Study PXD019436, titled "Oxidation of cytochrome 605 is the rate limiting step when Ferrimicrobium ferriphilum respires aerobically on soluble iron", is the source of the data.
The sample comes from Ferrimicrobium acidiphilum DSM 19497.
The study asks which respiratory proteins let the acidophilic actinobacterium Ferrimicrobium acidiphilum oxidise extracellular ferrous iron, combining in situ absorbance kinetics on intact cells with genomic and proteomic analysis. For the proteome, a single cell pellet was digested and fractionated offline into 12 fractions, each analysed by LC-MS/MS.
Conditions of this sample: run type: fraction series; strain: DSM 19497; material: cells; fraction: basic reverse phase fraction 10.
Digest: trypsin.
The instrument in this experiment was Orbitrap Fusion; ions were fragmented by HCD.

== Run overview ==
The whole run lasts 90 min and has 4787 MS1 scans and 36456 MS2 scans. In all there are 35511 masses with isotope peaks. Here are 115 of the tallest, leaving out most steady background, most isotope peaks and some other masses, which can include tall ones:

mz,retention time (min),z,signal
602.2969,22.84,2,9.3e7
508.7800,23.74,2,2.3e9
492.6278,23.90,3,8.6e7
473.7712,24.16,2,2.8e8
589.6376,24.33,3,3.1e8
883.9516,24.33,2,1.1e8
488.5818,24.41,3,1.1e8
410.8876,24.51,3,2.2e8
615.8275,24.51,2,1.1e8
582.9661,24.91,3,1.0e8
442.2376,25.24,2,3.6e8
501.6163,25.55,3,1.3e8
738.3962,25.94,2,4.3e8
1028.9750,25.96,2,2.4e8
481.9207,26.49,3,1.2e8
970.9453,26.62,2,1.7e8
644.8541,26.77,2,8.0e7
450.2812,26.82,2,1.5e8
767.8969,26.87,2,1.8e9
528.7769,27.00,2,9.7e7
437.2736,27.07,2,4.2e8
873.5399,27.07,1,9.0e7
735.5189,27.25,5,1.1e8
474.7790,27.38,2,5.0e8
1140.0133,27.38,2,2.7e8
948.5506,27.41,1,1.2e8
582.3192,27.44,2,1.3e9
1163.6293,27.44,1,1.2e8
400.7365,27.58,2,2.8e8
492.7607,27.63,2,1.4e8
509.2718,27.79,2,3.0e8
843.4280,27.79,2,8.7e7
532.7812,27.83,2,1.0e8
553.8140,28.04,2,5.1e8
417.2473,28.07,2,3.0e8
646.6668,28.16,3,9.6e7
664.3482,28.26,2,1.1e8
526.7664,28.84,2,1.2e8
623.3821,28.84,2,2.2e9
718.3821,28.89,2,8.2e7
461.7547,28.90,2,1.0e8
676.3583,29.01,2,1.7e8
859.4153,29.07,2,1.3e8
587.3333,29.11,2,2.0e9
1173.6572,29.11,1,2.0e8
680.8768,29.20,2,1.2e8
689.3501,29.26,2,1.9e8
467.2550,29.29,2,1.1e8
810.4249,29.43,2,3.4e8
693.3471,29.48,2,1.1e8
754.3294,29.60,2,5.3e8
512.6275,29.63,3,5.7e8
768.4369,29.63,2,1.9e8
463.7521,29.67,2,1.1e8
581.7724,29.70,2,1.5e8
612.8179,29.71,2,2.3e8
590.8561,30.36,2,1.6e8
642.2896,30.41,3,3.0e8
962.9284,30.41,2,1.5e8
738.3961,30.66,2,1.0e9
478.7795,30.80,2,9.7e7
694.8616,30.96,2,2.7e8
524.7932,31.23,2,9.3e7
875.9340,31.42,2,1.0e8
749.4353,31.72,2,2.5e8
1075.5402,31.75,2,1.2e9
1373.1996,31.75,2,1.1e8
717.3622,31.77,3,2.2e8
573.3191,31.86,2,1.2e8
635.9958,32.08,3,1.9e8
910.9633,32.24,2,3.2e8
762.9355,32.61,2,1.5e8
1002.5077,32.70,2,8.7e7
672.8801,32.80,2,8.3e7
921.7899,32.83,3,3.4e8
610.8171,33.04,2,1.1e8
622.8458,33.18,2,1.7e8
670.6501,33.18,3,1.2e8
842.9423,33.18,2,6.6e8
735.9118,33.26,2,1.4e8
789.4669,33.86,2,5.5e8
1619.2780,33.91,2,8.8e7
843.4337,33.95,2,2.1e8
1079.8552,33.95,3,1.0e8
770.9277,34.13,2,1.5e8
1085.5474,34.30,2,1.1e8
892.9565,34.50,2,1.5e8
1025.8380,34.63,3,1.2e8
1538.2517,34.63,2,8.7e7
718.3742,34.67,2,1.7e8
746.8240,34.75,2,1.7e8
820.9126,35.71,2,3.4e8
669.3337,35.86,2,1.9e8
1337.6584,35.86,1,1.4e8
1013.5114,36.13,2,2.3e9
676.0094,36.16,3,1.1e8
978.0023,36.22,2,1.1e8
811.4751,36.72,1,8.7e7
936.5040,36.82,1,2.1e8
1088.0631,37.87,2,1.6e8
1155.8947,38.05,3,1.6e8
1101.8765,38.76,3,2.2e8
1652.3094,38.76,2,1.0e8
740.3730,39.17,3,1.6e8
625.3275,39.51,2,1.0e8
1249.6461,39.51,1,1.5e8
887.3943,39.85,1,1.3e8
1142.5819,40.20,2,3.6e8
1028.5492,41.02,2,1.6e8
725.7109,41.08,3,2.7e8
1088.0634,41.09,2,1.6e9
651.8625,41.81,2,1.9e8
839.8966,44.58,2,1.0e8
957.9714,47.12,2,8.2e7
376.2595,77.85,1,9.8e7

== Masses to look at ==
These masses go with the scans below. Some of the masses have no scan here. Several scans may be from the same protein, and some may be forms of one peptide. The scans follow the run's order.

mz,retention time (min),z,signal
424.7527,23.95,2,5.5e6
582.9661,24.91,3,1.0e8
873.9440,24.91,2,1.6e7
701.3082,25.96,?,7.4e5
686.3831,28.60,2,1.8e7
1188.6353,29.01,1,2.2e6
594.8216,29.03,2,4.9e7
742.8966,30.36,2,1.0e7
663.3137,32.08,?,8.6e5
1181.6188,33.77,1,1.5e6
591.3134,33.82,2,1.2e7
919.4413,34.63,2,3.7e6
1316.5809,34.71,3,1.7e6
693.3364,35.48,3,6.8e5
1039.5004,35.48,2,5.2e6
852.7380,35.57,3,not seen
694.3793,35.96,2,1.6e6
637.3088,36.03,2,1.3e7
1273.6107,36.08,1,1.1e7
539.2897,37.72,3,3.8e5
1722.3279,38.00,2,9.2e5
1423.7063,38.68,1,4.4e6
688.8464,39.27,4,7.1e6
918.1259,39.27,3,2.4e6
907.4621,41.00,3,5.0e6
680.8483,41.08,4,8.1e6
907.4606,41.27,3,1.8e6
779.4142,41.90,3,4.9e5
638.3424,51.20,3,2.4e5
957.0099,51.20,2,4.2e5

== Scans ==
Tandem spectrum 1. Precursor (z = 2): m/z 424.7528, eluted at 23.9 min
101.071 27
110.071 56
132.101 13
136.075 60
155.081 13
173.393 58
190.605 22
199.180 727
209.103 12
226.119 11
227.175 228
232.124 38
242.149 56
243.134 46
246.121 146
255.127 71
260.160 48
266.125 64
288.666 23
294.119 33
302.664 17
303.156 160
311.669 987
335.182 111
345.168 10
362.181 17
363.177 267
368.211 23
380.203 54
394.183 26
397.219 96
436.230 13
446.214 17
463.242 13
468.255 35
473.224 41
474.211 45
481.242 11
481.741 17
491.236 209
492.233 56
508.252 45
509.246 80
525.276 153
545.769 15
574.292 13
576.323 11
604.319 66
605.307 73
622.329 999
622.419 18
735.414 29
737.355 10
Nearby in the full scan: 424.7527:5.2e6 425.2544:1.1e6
Peptide candidates:
- ILPGAHQL 99%
Explained peaks: 132.101 y1, 260.160 y2, 397.219 y3, 468.255 y4, 525.276 y5, 622.329 y6, 311.669 y6²⁺, 735.414 y7, 368.211 y7²⁺, 227.175 b2, 242.149 y2-H2O, 243.134 y2-NH3, 226.119 y4-NH3²⁺, 508.252 y5-NH3, 605.307 y6-NH3, 303.156 y6-NH3²⁺, 199.180 a2, 155.081 int. PG, 209.103 int. AH, 266.125 int. HQ, 363.177 int. PGAH, 394.183 int. GAHQ, 491.236 int. PGAHQ, 101.071 imm. Q, 110.071 imm. H

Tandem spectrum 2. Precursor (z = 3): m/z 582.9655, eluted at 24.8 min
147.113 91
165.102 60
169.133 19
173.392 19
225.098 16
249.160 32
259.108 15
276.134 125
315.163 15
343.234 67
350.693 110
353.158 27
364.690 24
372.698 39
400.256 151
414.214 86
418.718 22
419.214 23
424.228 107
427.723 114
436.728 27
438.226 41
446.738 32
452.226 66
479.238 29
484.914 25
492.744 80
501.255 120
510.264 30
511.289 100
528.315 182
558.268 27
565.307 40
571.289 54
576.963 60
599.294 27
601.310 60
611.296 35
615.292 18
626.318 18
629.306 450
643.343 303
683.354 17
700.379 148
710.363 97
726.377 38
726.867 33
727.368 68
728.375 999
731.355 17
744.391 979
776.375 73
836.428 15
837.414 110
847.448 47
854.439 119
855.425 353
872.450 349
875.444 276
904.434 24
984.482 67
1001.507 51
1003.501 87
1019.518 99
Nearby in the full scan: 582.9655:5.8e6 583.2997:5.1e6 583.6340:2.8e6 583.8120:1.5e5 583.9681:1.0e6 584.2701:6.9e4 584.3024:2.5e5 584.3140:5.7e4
Peptide candidates:
- YLHSGAVFQTDQGPVK 99%
Explained peaks: 147.113 y1, 343.234 y3, 400.256 y4, 528.315 y5, 643.343 y6, 744.391 y7, 372.698 y7²⁺, 872.450 y8, 436.728 y8²⁺, 1019.518 y9, 510.264 y9²⁺, 414.214 b3, 558.268 b5, 629.306 b6, 728.375 b7, 364.690 b7²⁺, 875.444 b8, 438.226 b8²⁺, 1003.501 b9, 511.289 y5-NH3, 626.318 y6-NH3, 726.377 y7-H2O, 727.368 y7-NH3, 854.439 y8-H2O, 855.425 y8-NH3, 427.723 y8-H2O²⁺, 1001.507 y9-H2O, 726.867 y14-H2O²⁺, 611.296 b6-H2O, 710.363 b7-H2O, 249.160 a2, 601.310 a6, 700.379 a7, 847.448 a8, 576.963 prec-H2O³⁺, 225.098 int. HS, 276.134 int. FQ, 353.158 int. HSGA

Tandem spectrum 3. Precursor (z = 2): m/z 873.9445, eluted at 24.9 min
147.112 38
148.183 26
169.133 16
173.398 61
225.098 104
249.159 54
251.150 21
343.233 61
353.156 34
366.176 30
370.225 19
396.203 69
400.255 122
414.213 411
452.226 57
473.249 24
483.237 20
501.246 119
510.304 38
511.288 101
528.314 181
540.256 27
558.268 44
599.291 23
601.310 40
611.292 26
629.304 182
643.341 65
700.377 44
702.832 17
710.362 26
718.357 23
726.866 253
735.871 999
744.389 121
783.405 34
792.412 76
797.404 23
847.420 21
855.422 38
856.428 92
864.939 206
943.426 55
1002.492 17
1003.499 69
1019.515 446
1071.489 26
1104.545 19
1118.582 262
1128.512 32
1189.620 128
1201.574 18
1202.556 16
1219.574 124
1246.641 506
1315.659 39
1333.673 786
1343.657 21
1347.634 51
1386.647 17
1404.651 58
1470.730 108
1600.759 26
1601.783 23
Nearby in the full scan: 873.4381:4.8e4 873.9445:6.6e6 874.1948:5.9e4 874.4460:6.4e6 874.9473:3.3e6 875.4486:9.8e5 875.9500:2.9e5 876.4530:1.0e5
Same neutral mass as scan 2, at another charge and at about the same time. Recurring here: that scan's b9, y1, y3, y4, y5, y6, y7 and y9.
Peptide candidates:
- YLHSGAVFQTDQGPVK 99%
Explained peaks: 147.112 y1, 343.233 y3, 400.255 y4, 528.314 y5, 643.341 y6, 744.389 y7, 1019.515 y9, 1118.582 y10, 1189.620 y11, 1246.641 y12, 1333.673 y13, 1470.730 y14, 735.871 y14²⁺, 792.412 y15²⁺, 414.213 b3, 501.246 b4, 558.268 b5, 629.304 b6, 1003.499 b9, 1104.545 b10, 1219.574 b11, 1347.634 b12, 1404.651 b13, 702.832 b13²⁺, 511.288 y5-NH3, 855.422 y8-NH3, 1002.492 y9-NH3, 1315.659 y13-H2O, 726.866 y14-H2O²⁺, 783.405 y15-H2O²⁺, 396.203 b3-H2O, 483.237 b4-H2O, 540.256 b5-H2O, 611.292 b6-H2O, 710.362 b7-H2O, 1202.556 b11-NH3, 1386.647 b13-H2O, 249.159 a2, 473.249 a4, 601.310 a6, 864.939 prec-H2O²⁺, 225.098 int. HS, 251.150 int. LH, 353.156 int. HSGA

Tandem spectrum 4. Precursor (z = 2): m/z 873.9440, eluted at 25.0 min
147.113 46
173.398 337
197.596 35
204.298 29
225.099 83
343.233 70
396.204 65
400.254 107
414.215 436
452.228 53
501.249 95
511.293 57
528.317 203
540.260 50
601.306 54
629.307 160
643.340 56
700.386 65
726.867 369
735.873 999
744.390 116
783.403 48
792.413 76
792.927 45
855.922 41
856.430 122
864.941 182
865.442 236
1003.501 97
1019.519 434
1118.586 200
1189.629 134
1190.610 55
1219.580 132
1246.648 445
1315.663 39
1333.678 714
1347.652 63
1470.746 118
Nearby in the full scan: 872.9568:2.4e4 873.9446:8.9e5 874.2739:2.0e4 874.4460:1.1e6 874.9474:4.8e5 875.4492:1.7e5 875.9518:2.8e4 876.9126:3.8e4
Same precursor as scan 3 and at about the same time. Recurring here: scan 3's y9, y10, y11, y12, y13, y14, y14²⁺ and y15²⁺.
Peptide candidates:
- YLHSGAVFQTDQGPVK 99%
Explained peaks: 147.113 y1, 343.233 y3, 400.254 y4, 528.317 y5, 643.340 y6, 744.390 y7, 1019.519 y9, 1118.586 y10, 1189.629 y11, 1246.648 y12, 1333.678 y13, 1470.746 y14, 735.873 y14²⁺, 792.413 y15²⁺, 414.215 b3, 501.249 b4, 629.307 b6, 1003.501 b9, 1219.580 b11, 1347.652 b12, 511.293 y5-NH3, 1315.663 y13-H2O, 726.867 y14-H2O²⁺, 783.403 y15-H2O²⁺, 396.204 b3-H2O, 540.260 b5-H2O, 864.941 prec-H2O²⁺, 865.442 prec-NH3²⁺, 225.099 int. HS

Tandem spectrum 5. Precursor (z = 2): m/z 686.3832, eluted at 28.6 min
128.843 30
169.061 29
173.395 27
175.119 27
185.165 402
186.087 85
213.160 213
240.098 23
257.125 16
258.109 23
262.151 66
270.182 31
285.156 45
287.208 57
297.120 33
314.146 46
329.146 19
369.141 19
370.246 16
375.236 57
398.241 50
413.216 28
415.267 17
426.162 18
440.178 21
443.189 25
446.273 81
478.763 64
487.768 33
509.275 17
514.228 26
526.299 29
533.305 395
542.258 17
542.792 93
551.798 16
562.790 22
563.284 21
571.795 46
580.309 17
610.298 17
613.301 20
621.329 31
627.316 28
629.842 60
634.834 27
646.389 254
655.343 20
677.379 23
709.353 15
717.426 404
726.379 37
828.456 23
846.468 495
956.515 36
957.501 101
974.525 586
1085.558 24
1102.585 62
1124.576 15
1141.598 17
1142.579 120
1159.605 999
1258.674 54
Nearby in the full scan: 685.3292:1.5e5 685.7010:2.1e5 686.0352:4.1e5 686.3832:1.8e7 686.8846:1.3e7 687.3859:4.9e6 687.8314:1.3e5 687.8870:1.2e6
Peptide candidates:
- IVGQQEAISALSR 99%
Explained peaks: 175.119 y1, 262.151 y2, 375.236 y3, 446.273 y4, 533.305 y5, 646.389 y6, 717.426 y7, 846.468 y8, 974.525 y9, 487.768 y9²⁺, 1102.585 y10, 551.798 y10²⁺, 1159.605 y11, 580.309 y11²⁺, 1258.674 y12, 629.842 y12²⁺, 213.160 b2, 270.182 b3, 398.241 b4, 526.299 b5, 655.343 b6, 726.379 b7, 828.456 y8-H2O, 956.515 y9-H2O, 957.501 y9-NH3, 478.763 y9-H2O²⁺, 1085.558 y10-NH3, 542.792 y10-H2O²⁺, 1141.598 y11-H2O, 1142.579 y11-NH3, 571.795 y11-NH3²⁺, 621.329 y12-NH3²⁺, 509.275 b5-NH3, 709.353 b7-NH3, 185.165 a2, 370.246 a4, 677.379 prec-H2O²⁺, 186.087 int. GQ, 240.098 int. QE-H2O, 257.125 int. QQ, 258.109 int. QE, 285.156 int. VGQ, 314.146 int. GQQ, 329.146 int. QEA, 413.216 int. VGQQ, 443.189 int. GQQE

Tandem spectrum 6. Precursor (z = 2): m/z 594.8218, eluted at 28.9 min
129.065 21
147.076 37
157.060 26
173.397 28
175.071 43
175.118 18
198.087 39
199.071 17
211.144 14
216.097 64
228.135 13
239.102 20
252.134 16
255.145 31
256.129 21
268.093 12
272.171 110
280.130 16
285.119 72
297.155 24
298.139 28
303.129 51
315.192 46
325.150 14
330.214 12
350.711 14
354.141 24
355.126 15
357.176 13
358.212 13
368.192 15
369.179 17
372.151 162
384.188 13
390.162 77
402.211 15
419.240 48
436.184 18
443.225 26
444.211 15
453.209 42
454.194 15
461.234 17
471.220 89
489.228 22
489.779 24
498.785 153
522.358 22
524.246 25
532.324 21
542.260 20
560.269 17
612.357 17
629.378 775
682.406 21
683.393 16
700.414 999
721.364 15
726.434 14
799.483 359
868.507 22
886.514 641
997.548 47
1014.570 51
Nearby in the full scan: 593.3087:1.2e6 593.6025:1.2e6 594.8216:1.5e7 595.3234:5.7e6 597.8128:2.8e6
Peptide candidates:
- SSQSVAPLFPR 99%
Explained peaks: 175.118 y1, 272.171 y2, 419.240 y3, 532.324 y4, 629.378 y5, 315.192 y5²⁺, 700.414 y6, 350.711 y6²⁺, 799.483 y7, 886.514 y8, 1014.570 y9, 175.071 b2, 303.129 b3, 390.162 b4, 489.228 b5, 560.269 b6, 255.145 y2-NH3, 402.211 y3-NH3, 612.357 y5-NH3, 683.393 y6-NH3, 868.507 y8-H2O, 997.548 y9-NH3, 498.785 y9-H2O²⁺, 157.060 b2-H2O, 285.119 b3-H2O, 372.151 b4-H2O, 471.220 b5-H2O, 542.260 b6-H2O, 147.076 a2, 461.234 a5, 198.087 int. SQ-H2O, 211.144 int. PL, 216.097 int. SQ, 358.212 int. PLF

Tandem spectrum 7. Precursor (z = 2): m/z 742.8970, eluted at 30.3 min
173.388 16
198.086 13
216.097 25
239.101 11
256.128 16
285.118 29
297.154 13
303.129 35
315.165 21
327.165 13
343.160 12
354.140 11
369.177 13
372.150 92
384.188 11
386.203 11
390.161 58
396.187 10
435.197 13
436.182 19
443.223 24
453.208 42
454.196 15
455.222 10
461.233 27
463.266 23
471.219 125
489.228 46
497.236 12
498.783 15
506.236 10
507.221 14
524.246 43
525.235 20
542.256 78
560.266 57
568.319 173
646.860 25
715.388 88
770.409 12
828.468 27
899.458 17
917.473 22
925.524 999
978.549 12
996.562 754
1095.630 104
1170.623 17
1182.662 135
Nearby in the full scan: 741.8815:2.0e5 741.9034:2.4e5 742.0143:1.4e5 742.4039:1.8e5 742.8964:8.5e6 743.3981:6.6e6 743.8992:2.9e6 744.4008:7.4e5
Against scan 6, this peptide measures about 296.15 Da heavier. Recurring here: that scan's b3, b4, b5 and b6. Moved by the same mass, divided by the ion's charge: scan 6's y2 to 568.319 (y6 here), y3 to 715.388 (y7 here), y4 to 828.468 (y8 here), y5 to 925.524 (y9 here), y5²⁺ to 463.266 (y9²⁺ here).
Peptide candidates:
- SSQSVAPLFPRPAAG 99%
Explained peaks: 315.165 y4, 568.319 y6, 715.388 y7, 828.468 y8, 925.524 y9, 463.266 y9²⁺, 996.562 y10, 498.783 y10²⁺, 1095.630 y11, 1182.662 y12, 303.129 b3, 390.161 b4, 489.228 b5, 560.266 b6, 770.409 b8, 917.473 b9, 1170.623 b11, 297.154 y4-H2O, 646.860 y13-H2O²⁺, 285.118 b3-H2O, 372.150 b4-H2O, 471.219 b5-H2O, 542.256 b6-H2O, 899.458 b9-H2O, 461.233 a5, 198.086 int. SQ-H2O, 216.097 int. SQ, 386.203 int. QSVA

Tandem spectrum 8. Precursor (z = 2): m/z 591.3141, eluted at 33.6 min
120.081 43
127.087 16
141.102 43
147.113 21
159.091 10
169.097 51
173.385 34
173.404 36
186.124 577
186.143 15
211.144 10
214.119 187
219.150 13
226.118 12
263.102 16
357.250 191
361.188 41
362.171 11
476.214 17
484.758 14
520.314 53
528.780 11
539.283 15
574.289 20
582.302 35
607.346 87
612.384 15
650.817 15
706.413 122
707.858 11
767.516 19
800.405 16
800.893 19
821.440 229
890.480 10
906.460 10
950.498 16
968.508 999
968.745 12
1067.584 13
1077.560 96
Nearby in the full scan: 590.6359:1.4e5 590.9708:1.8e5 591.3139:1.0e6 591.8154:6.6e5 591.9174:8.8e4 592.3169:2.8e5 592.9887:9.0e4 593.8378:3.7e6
Peptide candidates:
- NVFDVSYPIK 99%
Explained peaks: 147.113 y1, 357.250 y3, 520.314 y4, 607.346 y5, 706.413 y6, 821.440 y7, 968.508 y8, 484.758 y8²⁺, 1067.584 y9, 214.119 b2, 361.188 b3, 476.214 b4, 950.498 y8-H2O, 186.124 a2, 211.144 int. PI, 263.102 int. FD, 362.171 int. VFD, 120.081 imm. F

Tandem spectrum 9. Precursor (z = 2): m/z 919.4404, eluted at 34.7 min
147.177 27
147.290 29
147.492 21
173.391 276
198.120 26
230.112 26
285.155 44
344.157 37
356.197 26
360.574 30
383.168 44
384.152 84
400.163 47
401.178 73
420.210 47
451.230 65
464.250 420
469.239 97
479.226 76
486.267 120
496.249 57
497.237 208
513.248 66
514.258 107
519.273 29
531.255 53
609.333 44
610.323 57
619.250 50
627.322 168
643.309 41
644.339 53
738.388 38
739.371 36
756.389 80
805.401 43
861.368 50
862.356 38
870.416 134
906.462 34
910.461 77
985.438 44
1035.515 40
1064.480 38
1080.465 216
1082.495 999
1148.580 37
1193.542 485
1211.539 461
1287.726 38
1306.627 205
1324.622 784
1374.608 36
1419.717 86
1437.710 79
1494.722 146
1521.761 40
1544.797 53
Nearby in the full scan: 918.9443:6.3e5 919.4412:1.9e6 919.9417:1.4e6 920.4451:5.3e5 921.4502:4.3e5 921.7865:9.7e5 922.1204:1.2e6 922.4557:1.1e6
Peptide candidates:
- SAANGIIEPN(deam)GWYPGYK 99%
Explained peaks: 464.250 y4, 627.322 y5, 870.416 y7, 985.438 y8, 1082.495 y9, 1211.539 y10, 1324.622 y11, 1437.710 y12, 1494.722 y13, 230.112 b3, 344.157 b4, 401.178 b5, 514.258 b6, 756.389 b8, 1306.627 y11-H2O, 383.168 b5-H2O, 384.152 b5-NH3, 496.249 b6-H2O, 497.237 b6-NH3, 609.333 b7-H2O, 610.323 b7-NH3, 738.388 b8-H2O, 739.371 b8-NH3, 1193.542 b12-H2O, 486.267 a6, 285.155 int. NGI, 619.250 int. PN(deam)GWY

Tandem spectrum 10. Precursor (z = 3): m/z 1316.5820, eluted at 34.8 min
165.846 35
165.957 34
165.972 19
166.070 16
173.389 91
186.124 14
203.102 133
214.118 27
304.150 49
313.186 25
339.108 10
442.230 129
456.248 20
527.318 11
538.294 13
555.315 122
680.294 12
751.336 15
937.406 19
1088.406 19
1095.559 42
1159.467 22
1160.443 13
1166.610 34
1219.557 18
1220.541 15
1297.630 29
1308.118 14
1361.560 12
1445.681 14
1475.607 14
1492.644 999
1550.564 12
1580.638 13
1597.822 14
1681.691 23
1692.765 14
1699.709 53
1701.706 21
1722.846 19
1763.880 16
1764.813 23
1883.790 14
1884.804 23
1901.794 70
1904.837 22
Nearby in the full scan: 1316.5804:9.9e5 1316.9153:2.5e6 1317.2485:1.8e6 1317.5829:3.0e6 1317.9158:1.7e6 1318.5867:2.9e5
Peptide candidates: no confident match

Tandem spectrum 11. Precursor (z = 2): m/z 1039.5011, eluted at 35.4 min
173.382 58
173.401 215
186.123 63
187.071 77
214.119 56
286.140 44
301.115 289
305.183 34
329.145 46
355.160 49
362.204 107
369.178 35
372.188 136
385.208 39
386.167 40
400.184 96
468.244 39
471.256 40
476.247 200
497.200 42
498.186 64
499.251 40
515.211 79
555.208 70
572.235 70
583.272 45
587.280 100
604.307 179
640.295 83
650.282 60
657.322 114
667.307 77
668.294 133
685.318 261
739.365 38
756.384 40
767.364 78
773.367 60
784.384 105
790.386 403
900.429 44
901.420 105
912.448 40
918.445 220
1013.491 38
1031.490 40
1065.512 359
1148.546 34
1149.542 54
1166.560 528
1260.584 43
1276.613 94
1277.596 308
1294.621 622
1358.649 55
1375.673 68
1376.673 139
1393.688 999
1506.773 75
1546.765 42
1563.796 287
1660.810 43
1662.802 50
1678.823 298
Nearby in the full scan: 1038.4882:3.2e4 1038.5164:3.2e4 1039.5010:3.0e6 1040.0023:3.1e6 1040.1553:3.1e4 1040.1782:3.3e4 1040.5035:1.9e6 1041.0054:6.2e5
Peptide candidates:
- GENVDGIVQTFQWQNGGTK 99%
Explained peaks: 305.183 y3, 362.204 y4, 476.247 y5, 604.307 y6, 790.386 y7, 918.445 y8, 1065.512 y9, 1166.560 y10, 1294.621 y11, 1393.688 y12, 1506.773 y13, 1563.796 y14, 1678.823 y15, 187.071 b2, 301.115 b3, 400.184 b4, 515.211 b5, 572.235 b6, 685.318 b7, 784.384 b8, 912.448 b9, 1013.491 b10, 587.280 y6-NH3, 773.367 y7-NH3, 900.429 y8-H2O, 901.420 y8-NH3, 1148.546 y10-H2O, 1149.542 y10-NH3, 1276.613 y11-H2O, 1277.596 y11-NH3, 1375.673 y12-H2O, 1376.673 y12-NH3, 1546.765 y14-NH3, 1660.810 y15-H2O, 497.200 b5-H2O, 498.186 b5-NH3, 555.208 b6-NH3, 667.307 b7-H2O, 668.294 b7-NH3, 767.364 b8-NH3, 372.188 a4, 657.322 a7, 186.123 int. NV-CO, 214.119 int. NV, 286.140 int. DGI, 329.145 int. NVD, 385.208 int. VDGI, 386.167 int. NVDG

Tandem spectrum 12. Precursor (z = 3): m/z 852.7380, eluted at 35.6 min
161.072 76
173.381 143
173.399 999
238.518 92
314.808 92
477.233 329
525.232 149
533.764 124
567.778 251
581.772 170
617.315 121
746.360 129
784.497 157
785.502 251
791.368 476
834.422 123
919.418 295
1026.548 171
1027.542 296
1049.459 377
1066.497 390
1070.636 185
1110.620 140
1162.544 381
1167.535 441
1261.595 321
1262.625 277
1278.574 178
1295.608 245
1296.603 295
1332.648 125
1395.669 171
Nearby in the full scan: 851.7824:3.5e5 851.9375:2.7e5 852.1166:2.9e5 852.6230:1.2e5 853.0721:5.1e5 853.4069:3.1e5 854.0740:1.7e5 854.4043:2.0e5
Peptide candidates:
- FN(deam)SKGENVDGIVQTFQWQN(deam)GGTK 60%
- FNSKGEN(deam)VDGIVQTFQWQN(deam)GGTK 25%
- something else 15%
The doubt is over which residue is modified.
Explained peaks for the first candidate: 477.233 y5, 791.368 y7, 919.418 y8, 1066.497 y9, 1167.535 y10, 1295.608 y11, 1049.459 b10, 525.232 b10²⁺, 1162.544 b11, 581.772 b11²⁺, 1261.595 b12, 1278.574 y11-NH3, 1296.603 y11 13C

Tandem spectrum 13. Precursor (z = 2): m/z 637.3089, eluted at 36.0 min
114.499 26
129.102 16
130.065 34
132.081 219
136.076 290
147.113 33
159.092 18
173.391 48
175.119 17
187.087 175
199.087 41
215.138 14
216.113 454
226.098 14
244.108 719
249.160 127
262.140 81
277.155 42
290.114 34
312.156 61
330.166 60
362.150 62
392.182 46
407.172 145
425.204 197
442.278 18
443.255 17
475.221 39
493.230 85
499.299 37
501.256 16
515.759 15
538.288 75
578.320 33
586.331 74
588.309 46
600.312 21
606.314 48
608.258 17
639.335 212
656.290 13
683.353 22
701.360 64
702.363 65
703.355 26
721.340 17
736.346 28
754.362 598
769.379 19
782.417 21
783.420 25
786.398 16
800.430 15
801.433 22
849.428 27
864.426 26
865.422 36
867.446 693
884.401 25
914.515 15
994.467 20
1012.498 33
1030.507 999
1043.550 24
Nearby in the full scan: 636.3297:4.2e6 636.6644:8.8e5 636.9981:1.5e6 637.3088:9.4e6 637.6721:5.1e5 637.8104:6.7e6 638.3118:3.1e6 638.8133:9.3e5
Peptide candidates:
- GWYIDTLYDK 99%
Explained peaks: 147.113 y1, 262.140 y2, 425.204 y3, 538.288 y4, 639.335 y5, 754.362 y6, 867.446 y7, 1030.507 y8, 515.759 y8²⁺, 244.108 b2, 407.172 b3, 129.102 y1-H2O, 736.346 y6-H2O, 226.098 b2-H2O, 994.467 b8-H2O, 216.113 a2, 215.138 int. TL, 249.160 int. YI-CO, 277.155 int. YI, 312.156 int. IDT-H2O, 330.166 int. IDT, 392.182 int. YID, 493.230 int. YIDT, 136.076 imm. Y, 159.092 imm. W
Likely interfering peptide: TYVHVTVLEYDSGGPLR, charge 3, m/z 636.00; its peaks: 175.119 y1, 442.278 y4, 499.299 y5, 586.331 y6, 600.312 b5, 701.360 b6, 800.430 b7, 864.426 y8

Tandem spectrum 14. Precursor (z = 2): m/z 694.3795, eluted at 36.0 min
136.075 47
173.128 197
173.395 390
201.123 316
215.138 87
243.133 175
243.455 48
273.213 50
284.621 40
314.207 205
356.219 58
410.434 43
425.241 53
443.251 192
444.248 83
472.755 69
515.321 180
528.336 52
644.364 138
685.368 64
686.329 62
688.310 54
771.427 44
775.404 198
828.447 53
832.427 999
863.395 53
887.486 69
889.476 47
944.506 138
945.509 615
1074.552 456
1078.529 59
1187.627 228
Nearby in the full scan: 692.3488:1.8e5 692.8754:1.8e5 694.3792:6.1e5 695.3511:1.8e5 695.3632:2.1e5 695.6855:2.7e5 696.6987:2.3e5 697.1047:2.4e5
Peptide candidates:
- SLLELGMEPTGIK 99%
Explained peaks: 515.321 y5, 644.364 y6, 775.404 y7, 832.427 y8, 945.509 y9, 1074.552 y10, 1187.627 y11, 201.123 b2, 314.207 b3, 443.251 b4, 425.241 b4-H2O, 173.128 a2, 685.368 prec-H2O²⁺, 215.138 int. LE-CO, 243.133 int. LE, 356.219 int. LLE

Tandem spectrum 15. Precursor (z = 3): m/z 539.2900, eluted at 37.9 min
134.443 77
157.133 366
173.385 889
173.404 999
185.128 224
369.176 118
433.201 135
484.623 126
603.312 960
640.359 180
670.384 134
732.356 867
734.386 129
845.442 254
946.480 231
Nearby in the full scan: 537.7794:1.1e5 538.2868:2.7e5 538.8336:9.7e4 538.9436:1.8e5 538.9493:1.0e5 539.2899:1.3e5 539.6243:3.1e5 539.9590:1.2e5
Peptide candidates:
- ALESLGVTLEGLREE 90%
Explained peaks: 433.201 y3, 603.312 y5, 732.356 y6, 845.442 y7, 946.480 y8, 185.128 b2, 670.384 b7, 157.133 a2

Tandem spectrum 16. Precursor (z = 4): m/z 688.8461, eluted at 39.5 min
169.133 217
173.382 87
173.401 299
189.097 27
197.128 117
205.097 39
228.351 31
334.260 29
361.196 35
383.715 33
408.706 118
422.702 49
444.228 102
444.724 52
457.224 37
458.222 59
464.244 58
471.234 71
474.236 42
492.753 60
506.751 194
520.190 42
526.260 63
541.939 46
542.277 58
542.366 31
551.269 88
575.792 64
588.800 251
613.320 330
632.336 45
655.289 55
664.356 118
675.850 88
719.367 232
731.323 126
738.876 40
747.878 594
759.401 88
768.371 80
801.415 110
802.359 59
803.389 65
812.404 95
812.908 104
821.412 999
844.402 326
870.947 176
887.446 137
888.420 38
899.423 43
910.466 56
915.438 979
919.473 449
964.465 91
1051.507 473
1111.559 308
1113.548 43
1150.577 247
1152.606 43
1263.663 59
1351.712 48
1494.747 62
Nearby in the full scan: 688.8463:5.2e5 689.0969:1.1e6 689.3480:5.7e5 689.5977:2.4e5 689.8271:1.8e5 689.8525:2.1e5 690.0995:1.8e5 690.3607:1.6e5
Peptide candidates:
- FLHDW(diox)LAPVFGSSLVSYHLSSTEK 85%
- something else 15%
Explained peaks: 551.269 y5, 664.356 y6, 801.415 y7, 1051.507 y9, 526.260 y9²⁺, 1150.577 y10, 575.792 y10²⁺, 1263.663 y11, 632.336 y11²⁺, 675.850 y12²⁺, 719.367 y13²⁺, 1494.747 y14, 747.878 y14²⁺, 821.412 y15²⁺, 870.947 y16²⁺, 919.473 y17²⁺, 613.320 y17³⁺, 731.323 b5, 844.402 b6, 422.702 b6²⁺, 915.438 b7, 458.222 b7²⁺, 506.751 b8²⁺, 1111.559 b9, 738.876 y14-H2O²⁺, 812.404 y15-H2O²⁺, 812.908 y15-NH3²⁺, 910.466 y17-H2O²⁺, 887.446 a7, 169.133 int. PV-CO, 197.128 int. PV, 205.097 int. FG

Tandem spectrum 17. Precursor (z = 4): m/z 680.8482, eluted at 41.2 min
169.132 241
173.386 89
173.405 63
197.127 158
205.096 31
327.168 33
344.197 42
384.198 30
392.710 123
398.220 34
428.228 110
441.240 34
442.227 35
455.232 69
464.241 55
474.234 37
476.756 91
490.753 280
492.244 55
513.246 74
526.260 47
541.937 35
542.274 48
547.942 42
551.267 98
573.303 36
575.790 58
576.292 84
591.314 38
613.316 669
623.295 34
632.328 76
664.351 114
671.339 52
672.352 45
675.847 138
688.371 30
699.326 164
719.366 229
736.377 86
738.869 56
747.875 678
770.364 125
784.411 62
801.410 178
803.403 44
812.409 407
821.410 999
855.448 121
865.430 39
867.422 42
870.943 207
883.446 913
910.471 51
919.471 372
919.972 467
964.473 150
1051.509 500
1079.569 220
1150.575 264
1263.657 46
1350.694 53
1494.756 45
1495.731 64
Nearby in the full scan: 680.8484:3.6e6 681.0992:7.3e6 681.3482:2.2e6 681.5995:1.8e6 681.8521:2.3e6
Against scan 16, this peptide measures about 31.99 Da lighter. The peaks in common include scan 16's y12²⁺, y13²⁺, y14, y14²⁺, y15²⁺, y16²⁺, y17²⁺ and y17³⁺. Shifted by that mass, divided by the ion's charge: that scan's b5 to 699.326, b6 to 812.409, b7 to 883.446, b7²⁺ to 442.227, b8²⁺ to 490.753.
Peptide candidates:
- FLHDWLAPVFGSSLVSYHLSSTEK 99%
Explained peaks: 551.267 y5, 664.351 y6, 801.410 y7, 964.473 y8, 1051.509 y9, 526.260 y9²⁺, 1150.575 y10, 575.790 y10²⁺, 384.198 y10³⁺, 1263.657 y11, 632.328 y11²⁺, 1350.694 y12, 675.847 y12²⁺, 719.366 y13²⁺, 1494.756 y14, 747.875 y14²⁺, 821.410 y15²⁺, 547.942 y15³⁺, 870.943 y16²⁺, 919.471 y17²⁺, 613.316 y17³⁺, 398.220 b3, 513.246 b4, 699.326 b5, 812.409 b6, 883.446 b7, 442.227 b7²⁺, 490.753 b8²⁺, 1079.569 b9, 738.869 y14-H2O²⁺, 910.471 y17-H2O²⁺, 865.430 b7-H2O, 784.411 a6, 855.448 a7, 169.132 int. PV-CO, 197.127 int. PV, 205.096 int. FG, 344.197 int. PVF, 919.972 y17²⁺ 13C

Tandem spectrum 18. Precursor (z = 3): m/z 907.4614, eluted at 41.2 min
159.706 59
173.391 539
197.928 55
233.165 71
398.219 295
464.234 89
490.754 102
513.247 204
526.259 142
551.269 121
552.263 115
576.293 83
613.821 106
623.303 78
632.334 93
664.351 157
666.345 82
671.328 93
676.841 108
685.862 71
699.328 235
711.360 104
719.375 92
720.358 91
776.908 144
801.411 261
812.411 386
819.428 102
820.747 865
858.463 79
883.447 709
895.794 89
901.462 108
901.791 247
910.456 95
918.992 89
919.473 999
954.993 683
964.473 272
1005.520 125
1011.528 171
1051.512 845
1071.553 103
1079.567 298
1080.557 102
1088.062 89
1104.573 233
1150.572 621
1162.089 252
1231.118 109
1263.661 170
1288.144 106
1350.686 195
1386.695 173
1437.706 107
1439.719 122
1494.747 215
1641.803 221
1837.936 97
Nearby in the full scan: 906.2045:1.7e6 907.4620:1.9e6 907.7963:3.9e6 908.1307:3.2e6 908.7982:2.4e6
The same neutral mass as scan 17, in a different charge state and at about the same time. Recurring here: scan 17's y9²⁺, y10, y11, y11²⁺, y12, y13²⁺, y14 and y17²⁺.
Peptide candidates:
- FLHDWLAPVFGSSLVSYHLSSTEK 99%
Explained peaks: 464.234 y4, 551.269 y5, 664.351 y6, 801.411 y7, 964.473 y8, 1051.512 y9, 526.259 y9²⁺, 1150.572 y10, 1263.661 y11, 632.334 y11²⁺, 1350.686 y12, 1437.706 y13, 719.375 y13²⁺, 1494.747 y14, 1641.803 y15, 1837.936 y17, 919.473 y17²⁺, 954.993 y18²⁺, 1011.528 y19²⁺, 1104.573 y20²⁺, 1162.089 y21²⁺, 820.747 y22³⁺, 398.219 b3, 513.247 b4, 699.328 b5, 812.411 b6, 883.447 b7, 490.754 b8²⁺, 1079.567 b9, 613.821 b10²⁺, 910.456 y17-H2O²⁺, 676.841 b12-H2O²⁺, 1439.719 b13-H2O, 720.358 b13-H2O²⁺, 776.908 b14-H2O²⁺, 233.165 a2, 671.328 a5, 901.462 prec-H2O³⁺, 901.791 prec-NH3³⁺

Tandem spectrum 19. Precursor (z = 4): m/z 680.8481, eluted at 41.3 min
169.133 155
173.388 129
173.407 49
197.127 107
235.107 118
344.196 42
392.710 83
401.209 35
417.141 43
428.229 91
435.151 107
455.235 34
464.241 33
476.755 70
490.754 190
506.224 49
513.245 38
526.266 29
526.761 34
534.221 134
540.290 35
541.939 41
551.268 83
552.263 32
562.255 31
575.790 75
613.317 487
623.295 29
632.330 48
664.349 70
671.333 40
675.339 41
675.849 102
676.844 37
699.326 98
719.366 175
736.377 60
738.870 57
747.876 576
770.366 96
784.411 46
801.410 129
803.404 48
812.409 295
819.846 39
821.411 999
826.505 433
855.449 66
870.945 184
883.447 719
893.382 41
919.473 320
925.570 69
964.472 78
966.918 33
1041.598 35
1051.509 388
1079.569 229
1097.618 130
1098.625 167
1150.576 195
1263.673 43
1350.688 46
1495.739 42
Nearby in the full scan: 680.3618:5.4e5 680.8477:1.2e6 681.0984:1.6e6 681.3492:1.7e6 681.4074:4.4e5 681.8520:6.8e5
Same precursor as scan 17 and at about the same time. The peaks in common include scan 17's y12, y12²⁺, y13²⁺, y14²⁺, y15²⁺, y16²⁺, y17²⁺ and y17³⁺.
Peptide candidates:
- FLHDWLAPVFGSSLVSYHLSSTEK 99%
Explained peaks: 464.241 y4, 551.268 y5, 664.349 y6, 801.410 y7, 401.209 y7²⁺, 964.472 y8, 1051.509 y9, 1150.576 y10, 575.790 y10²⁺, 632.330 y11²⁺, 1350.688 y12, 675.849 y12²⁺, 719.366 y13²⁺, 747.876 y14²⁺, 821.411 y15²⁺, 870.945 y16²⁺, 919.473 y17²⁺, 613.317 y17³⁺, 513.245 b4, 699.326 b5, 812.409 b6, 883.447 b7, 490.754 b8²⁺, 1079.569 b9, 540.290 b9²⁺, 738.870 y14-H2O²⁺, 676.844 b12-H2O²⁺, 671.333 a5, 784.411 a6, 855.449 a7, 169.133 int. PV-CO, 197.127 int. PV, 344.196 int. PVF

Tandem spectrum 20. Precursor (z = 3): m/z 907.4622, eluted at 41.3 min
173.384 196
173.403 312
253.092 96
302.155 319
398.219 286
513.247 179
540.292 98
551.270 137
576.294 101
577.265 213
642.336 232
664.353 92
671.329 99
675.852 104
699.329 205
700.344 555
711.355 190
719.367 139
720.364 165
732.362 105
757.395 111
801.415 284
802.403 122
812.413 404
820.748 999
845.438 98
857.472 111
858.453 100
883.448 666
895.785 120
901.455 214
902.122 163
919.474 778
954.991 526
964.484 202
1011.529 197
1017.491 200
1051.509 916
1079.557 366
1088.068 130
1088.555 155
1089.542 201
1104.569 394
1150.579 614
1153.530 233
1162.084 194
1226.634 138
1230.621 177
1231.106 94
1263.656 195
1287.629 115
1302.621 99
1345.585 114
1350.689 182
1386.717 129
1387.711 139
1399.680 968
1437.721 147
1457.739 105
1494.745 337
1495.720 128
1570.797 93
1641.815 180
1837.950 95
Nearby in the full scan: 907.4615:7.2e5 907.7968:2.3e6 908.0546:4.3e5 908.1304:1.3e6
Same neutral mass as scan 17, at another charge and at about the same time. The peaks in common include scan 17's y9, y10, y11, y12, y12²⁺, y13²⁺, y14 and y17²⁺.
Peptide candidates:
- FLHDWLAPVFGSSLVSYHLSSTEK 99%
Explained peaks: 551.270 y5, 664.353 y6, 801.415 y7, 964.484 y8, 1051.509 y9, 1150.579 y10, 1263.656 y11, 1350.689 y12, 675.852 y12²⁺, 1437.721 y13, 719.367 y13²⁺, 1494.745 y14, 1641.815 y15, 1837.950 y17, 919.474 y17²⁺, 954.991 y18²⁺, 1011.529 y19²⁺, 1104.569 y20²⁺, 1162.084 y21²⁺, 1230.621 y22²⁺, 820.748 y22³⁺, 398.219 b3, 513.247 b4, 699.329 b5, 812.413 b6, 883.448 b7, 1079.557 b9, 540.292 b9²⁺, 1226.634 b10, 642.336 b11²⁺, 1457.739 b13, 1570.797 b14, 1287.629 b23²⁺, 720.364 b13-H2O²⁺, 671.329 a5, 901.455 prec-H2O³⁺, 253.092 int. HD

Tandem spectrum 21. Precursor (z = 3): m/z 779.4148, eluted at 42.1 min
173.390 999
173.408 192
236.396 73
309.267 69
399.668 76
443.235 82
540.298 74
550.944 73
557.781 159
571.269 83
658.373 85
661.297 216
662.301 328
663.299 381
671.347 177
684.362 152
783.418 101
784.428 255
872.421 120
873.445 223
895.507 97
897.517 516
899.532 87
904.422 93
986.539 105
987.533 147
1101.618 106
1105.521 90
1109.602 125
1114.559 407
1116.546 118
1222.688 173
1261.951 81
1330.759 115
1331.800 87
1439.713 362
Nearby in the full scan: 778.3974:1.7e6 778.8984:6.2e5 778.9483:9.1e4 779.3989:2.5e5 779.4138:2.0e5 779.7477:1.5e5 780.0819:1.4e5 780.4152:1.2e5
Peptide candidates:
- RSGVDGVIIPDLPIEEVGEWR 90%
Explained peaks: 904.422 y7, 1114.559 y9, 557.781 y9²⁺, 1439.713 y12, 671.347 b7, 784.428 b8, 897.517 b9, 1109.602 b11, 1222.688 b12

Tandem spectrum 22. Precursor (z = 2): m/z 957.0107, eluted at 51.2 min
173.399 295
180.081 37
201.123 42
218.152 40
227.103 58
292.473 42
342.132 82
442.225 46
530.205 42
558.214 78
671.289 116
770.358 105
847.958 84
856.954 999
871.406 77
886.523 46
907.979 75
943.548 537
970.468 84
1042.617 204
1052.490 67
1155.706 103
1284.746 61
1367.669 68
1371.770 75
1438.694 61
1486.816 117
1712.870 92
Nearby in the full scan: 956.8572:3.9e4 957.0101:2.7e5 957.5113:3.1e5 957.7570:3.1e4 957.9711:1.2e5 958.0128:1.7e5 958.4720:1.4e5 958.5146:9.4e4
Peptide candidates:
- VTPEDSELVGAIEELLAK 99%
Explained peaks: 218.152 y2, 886.523 y8, 943.548 y9, 1042.617 y10, 1155.706 y11, 1284.746 y12, 1371.770 y13, 1486.816 y14, 1712.870 y16, 856.954 y16²⁺, 201.123 b2, 871.406 b8, 970.468 b9, 847.958 y16-H2O²⁺, 227.103 int. PE, 342.132 int. PED, 671.289 int. PEDSEL

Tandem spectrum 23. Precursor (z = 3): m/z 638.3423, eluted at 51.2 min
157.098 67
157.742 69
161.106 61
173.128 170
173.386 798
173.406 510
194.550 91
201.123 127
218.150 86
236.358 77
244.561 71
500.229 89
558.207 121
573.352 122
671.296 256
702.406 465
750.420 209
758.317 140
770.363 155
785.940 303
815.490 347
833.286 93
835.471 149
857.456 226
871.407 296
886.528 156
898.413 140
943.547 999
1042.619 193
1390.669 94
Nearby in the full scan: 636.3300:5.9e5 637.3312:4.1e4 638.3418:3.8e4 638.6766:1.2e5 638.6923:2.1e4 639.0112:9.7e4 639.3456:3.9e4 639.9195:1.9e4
Same neutral mass as scan 22, in a different charge state and at about the same time. The peaks in common include that scan's b2, b8, y2, y8, y9 and y10.
Peptide candidates:
- VTPEDSELVGAIEELLAK 99%
Explained peaks: 218.150 y2, 702.406 y6, 815.490 y7, 886.528 y8, 943.547 y9, 1042.619 y10, 201.123 b2, 758.317 b7, 871.407 b8, 173.128 a2, 157.098 int. VG, 558.207 int. PEDSE

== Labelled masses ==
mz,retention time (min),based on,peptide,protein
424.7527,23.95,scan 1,ILPGAHQL,nuoL
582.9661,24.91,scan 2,YLHSGAVFQTDQGPVK,Leucine-binding protein domain-containing protein (A0A0D8FYA6)
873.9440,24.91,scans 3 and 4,YLHSGAVFQTDQGPVK,Leucine-binding protein domain-containing protein (A0A0D8FYA6)
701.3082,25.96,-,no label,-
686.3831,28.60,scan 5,IVGQQEAISALSR,clpC1
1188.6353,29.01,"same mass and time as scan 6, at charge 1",SSQSVAPLFPR,Leucine-binding protein domain-containing protein (A0A0D8FYA6)
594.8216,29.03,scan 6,SSQSVAPLFPR,Leucine-binding protein domain-containing protein (A0A0D8FYA6)
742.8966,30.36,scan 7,SSQSVAPLFPRPAAG,Leucine-binding protein domain-containing protein (A0A0D8FYA6)
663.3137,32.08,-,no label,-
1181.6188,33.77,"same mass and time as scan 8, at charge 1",NVFDVSYPIK,Leucine-binding protein domain-containing protein (A0A0D8FYA6)
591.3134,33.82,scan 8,NVFDVSYPIK,Leucine-binding protein domain-containing protein (A0A0D8FYA6)
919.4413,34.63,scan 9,SAANGIIEPN(deam)GWYPGYK,Leucine-binding protein domain-containing protein (A0A0D8FYA6)
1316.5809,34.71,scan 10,no label,-
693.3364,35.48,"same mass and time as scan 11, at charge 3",GENVDGIVQTFQWQNGGTK,Leucine-binding protein domain-containing protein (A0A0D8FYA6)
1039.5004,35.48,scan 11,GENVDGIVQTFQWQNGGTK,Leucine-binding protein domain-containing protein (A0A0D8FYA6)
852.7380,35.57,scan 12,FN(deam)SKGENVDGIVQTFQWQN(deam)GGTK (site uncertain),Leucine-binding protein domain-containing protein (A0A0D8FYA6)
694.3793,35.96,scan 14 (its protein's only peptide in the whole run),SLLELGMEPTGIK,paaE (rests on one peptide)
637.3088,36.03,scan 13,GWYIDTLYDK,nuoL
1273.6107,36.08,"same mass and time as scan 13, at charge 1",GWYIDTLYDK,nuoL
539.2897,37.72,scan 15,ALESLGVTLEGLREE,clpC1
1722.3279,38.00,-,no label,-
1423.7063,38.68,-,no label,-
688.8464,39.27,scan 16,FLHDW(diox)LAPVFGSSLVSYHLSSTEK,nuoL
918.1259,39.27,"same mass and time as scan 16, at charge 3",FLHDW(diox)LAPVFGSSLVSYHLSSTEK,nuoL
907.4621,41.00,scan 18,FLHDWLAPVFGSSLVSYHLSSTEK,nuoL
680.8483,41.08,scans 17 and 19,FLHDWLAPVFGSSLVSYHLSSTEK,nuoL
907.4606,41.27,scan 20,FLHDWLAPVFGSSLVSYHLSSTEK,nuoL
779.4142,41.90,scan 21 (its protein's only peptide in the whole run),RSGVDGVIIPDLPIEEVGEWR,trpA (rests on one peptide)
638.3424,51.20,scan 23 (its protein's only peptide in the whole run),VTPEDSELVGAIEELLAK,gpx1 (rests on one peptide)
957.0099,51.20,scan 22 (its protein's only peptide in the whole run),VTPEDSELVGAIEELLAK,gpx1 (rests on one peptide)

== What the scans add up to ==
- Scans 1, 13, 16, 17, 18, 19 and 20: 3 peptides of NADH-quinone oxidoreductase subunit L (nuoL, A0A0D8FYQ5). These scans cover residues 202-209, 482-505 and 544-553 of its 625 residues.
- Scans 2, 3, 4, 6, 7, 8, 9, 11 and 12: 7 peptides of Leucine-binding protein domain-containing protein (FEAC_09740, A0A0D8FYA6). These scans cover residues 166-175, 298-314, 368-406 and 414-428 of its 428 residues.
- Scans 5 and 15: 2 peptides of ATP-dependent Clp protease ATP-binding subunit ClpC1 (clpC1, A0A0D8FUM5). These scans cover residues 61-75 and 530-542 of its 842 residues.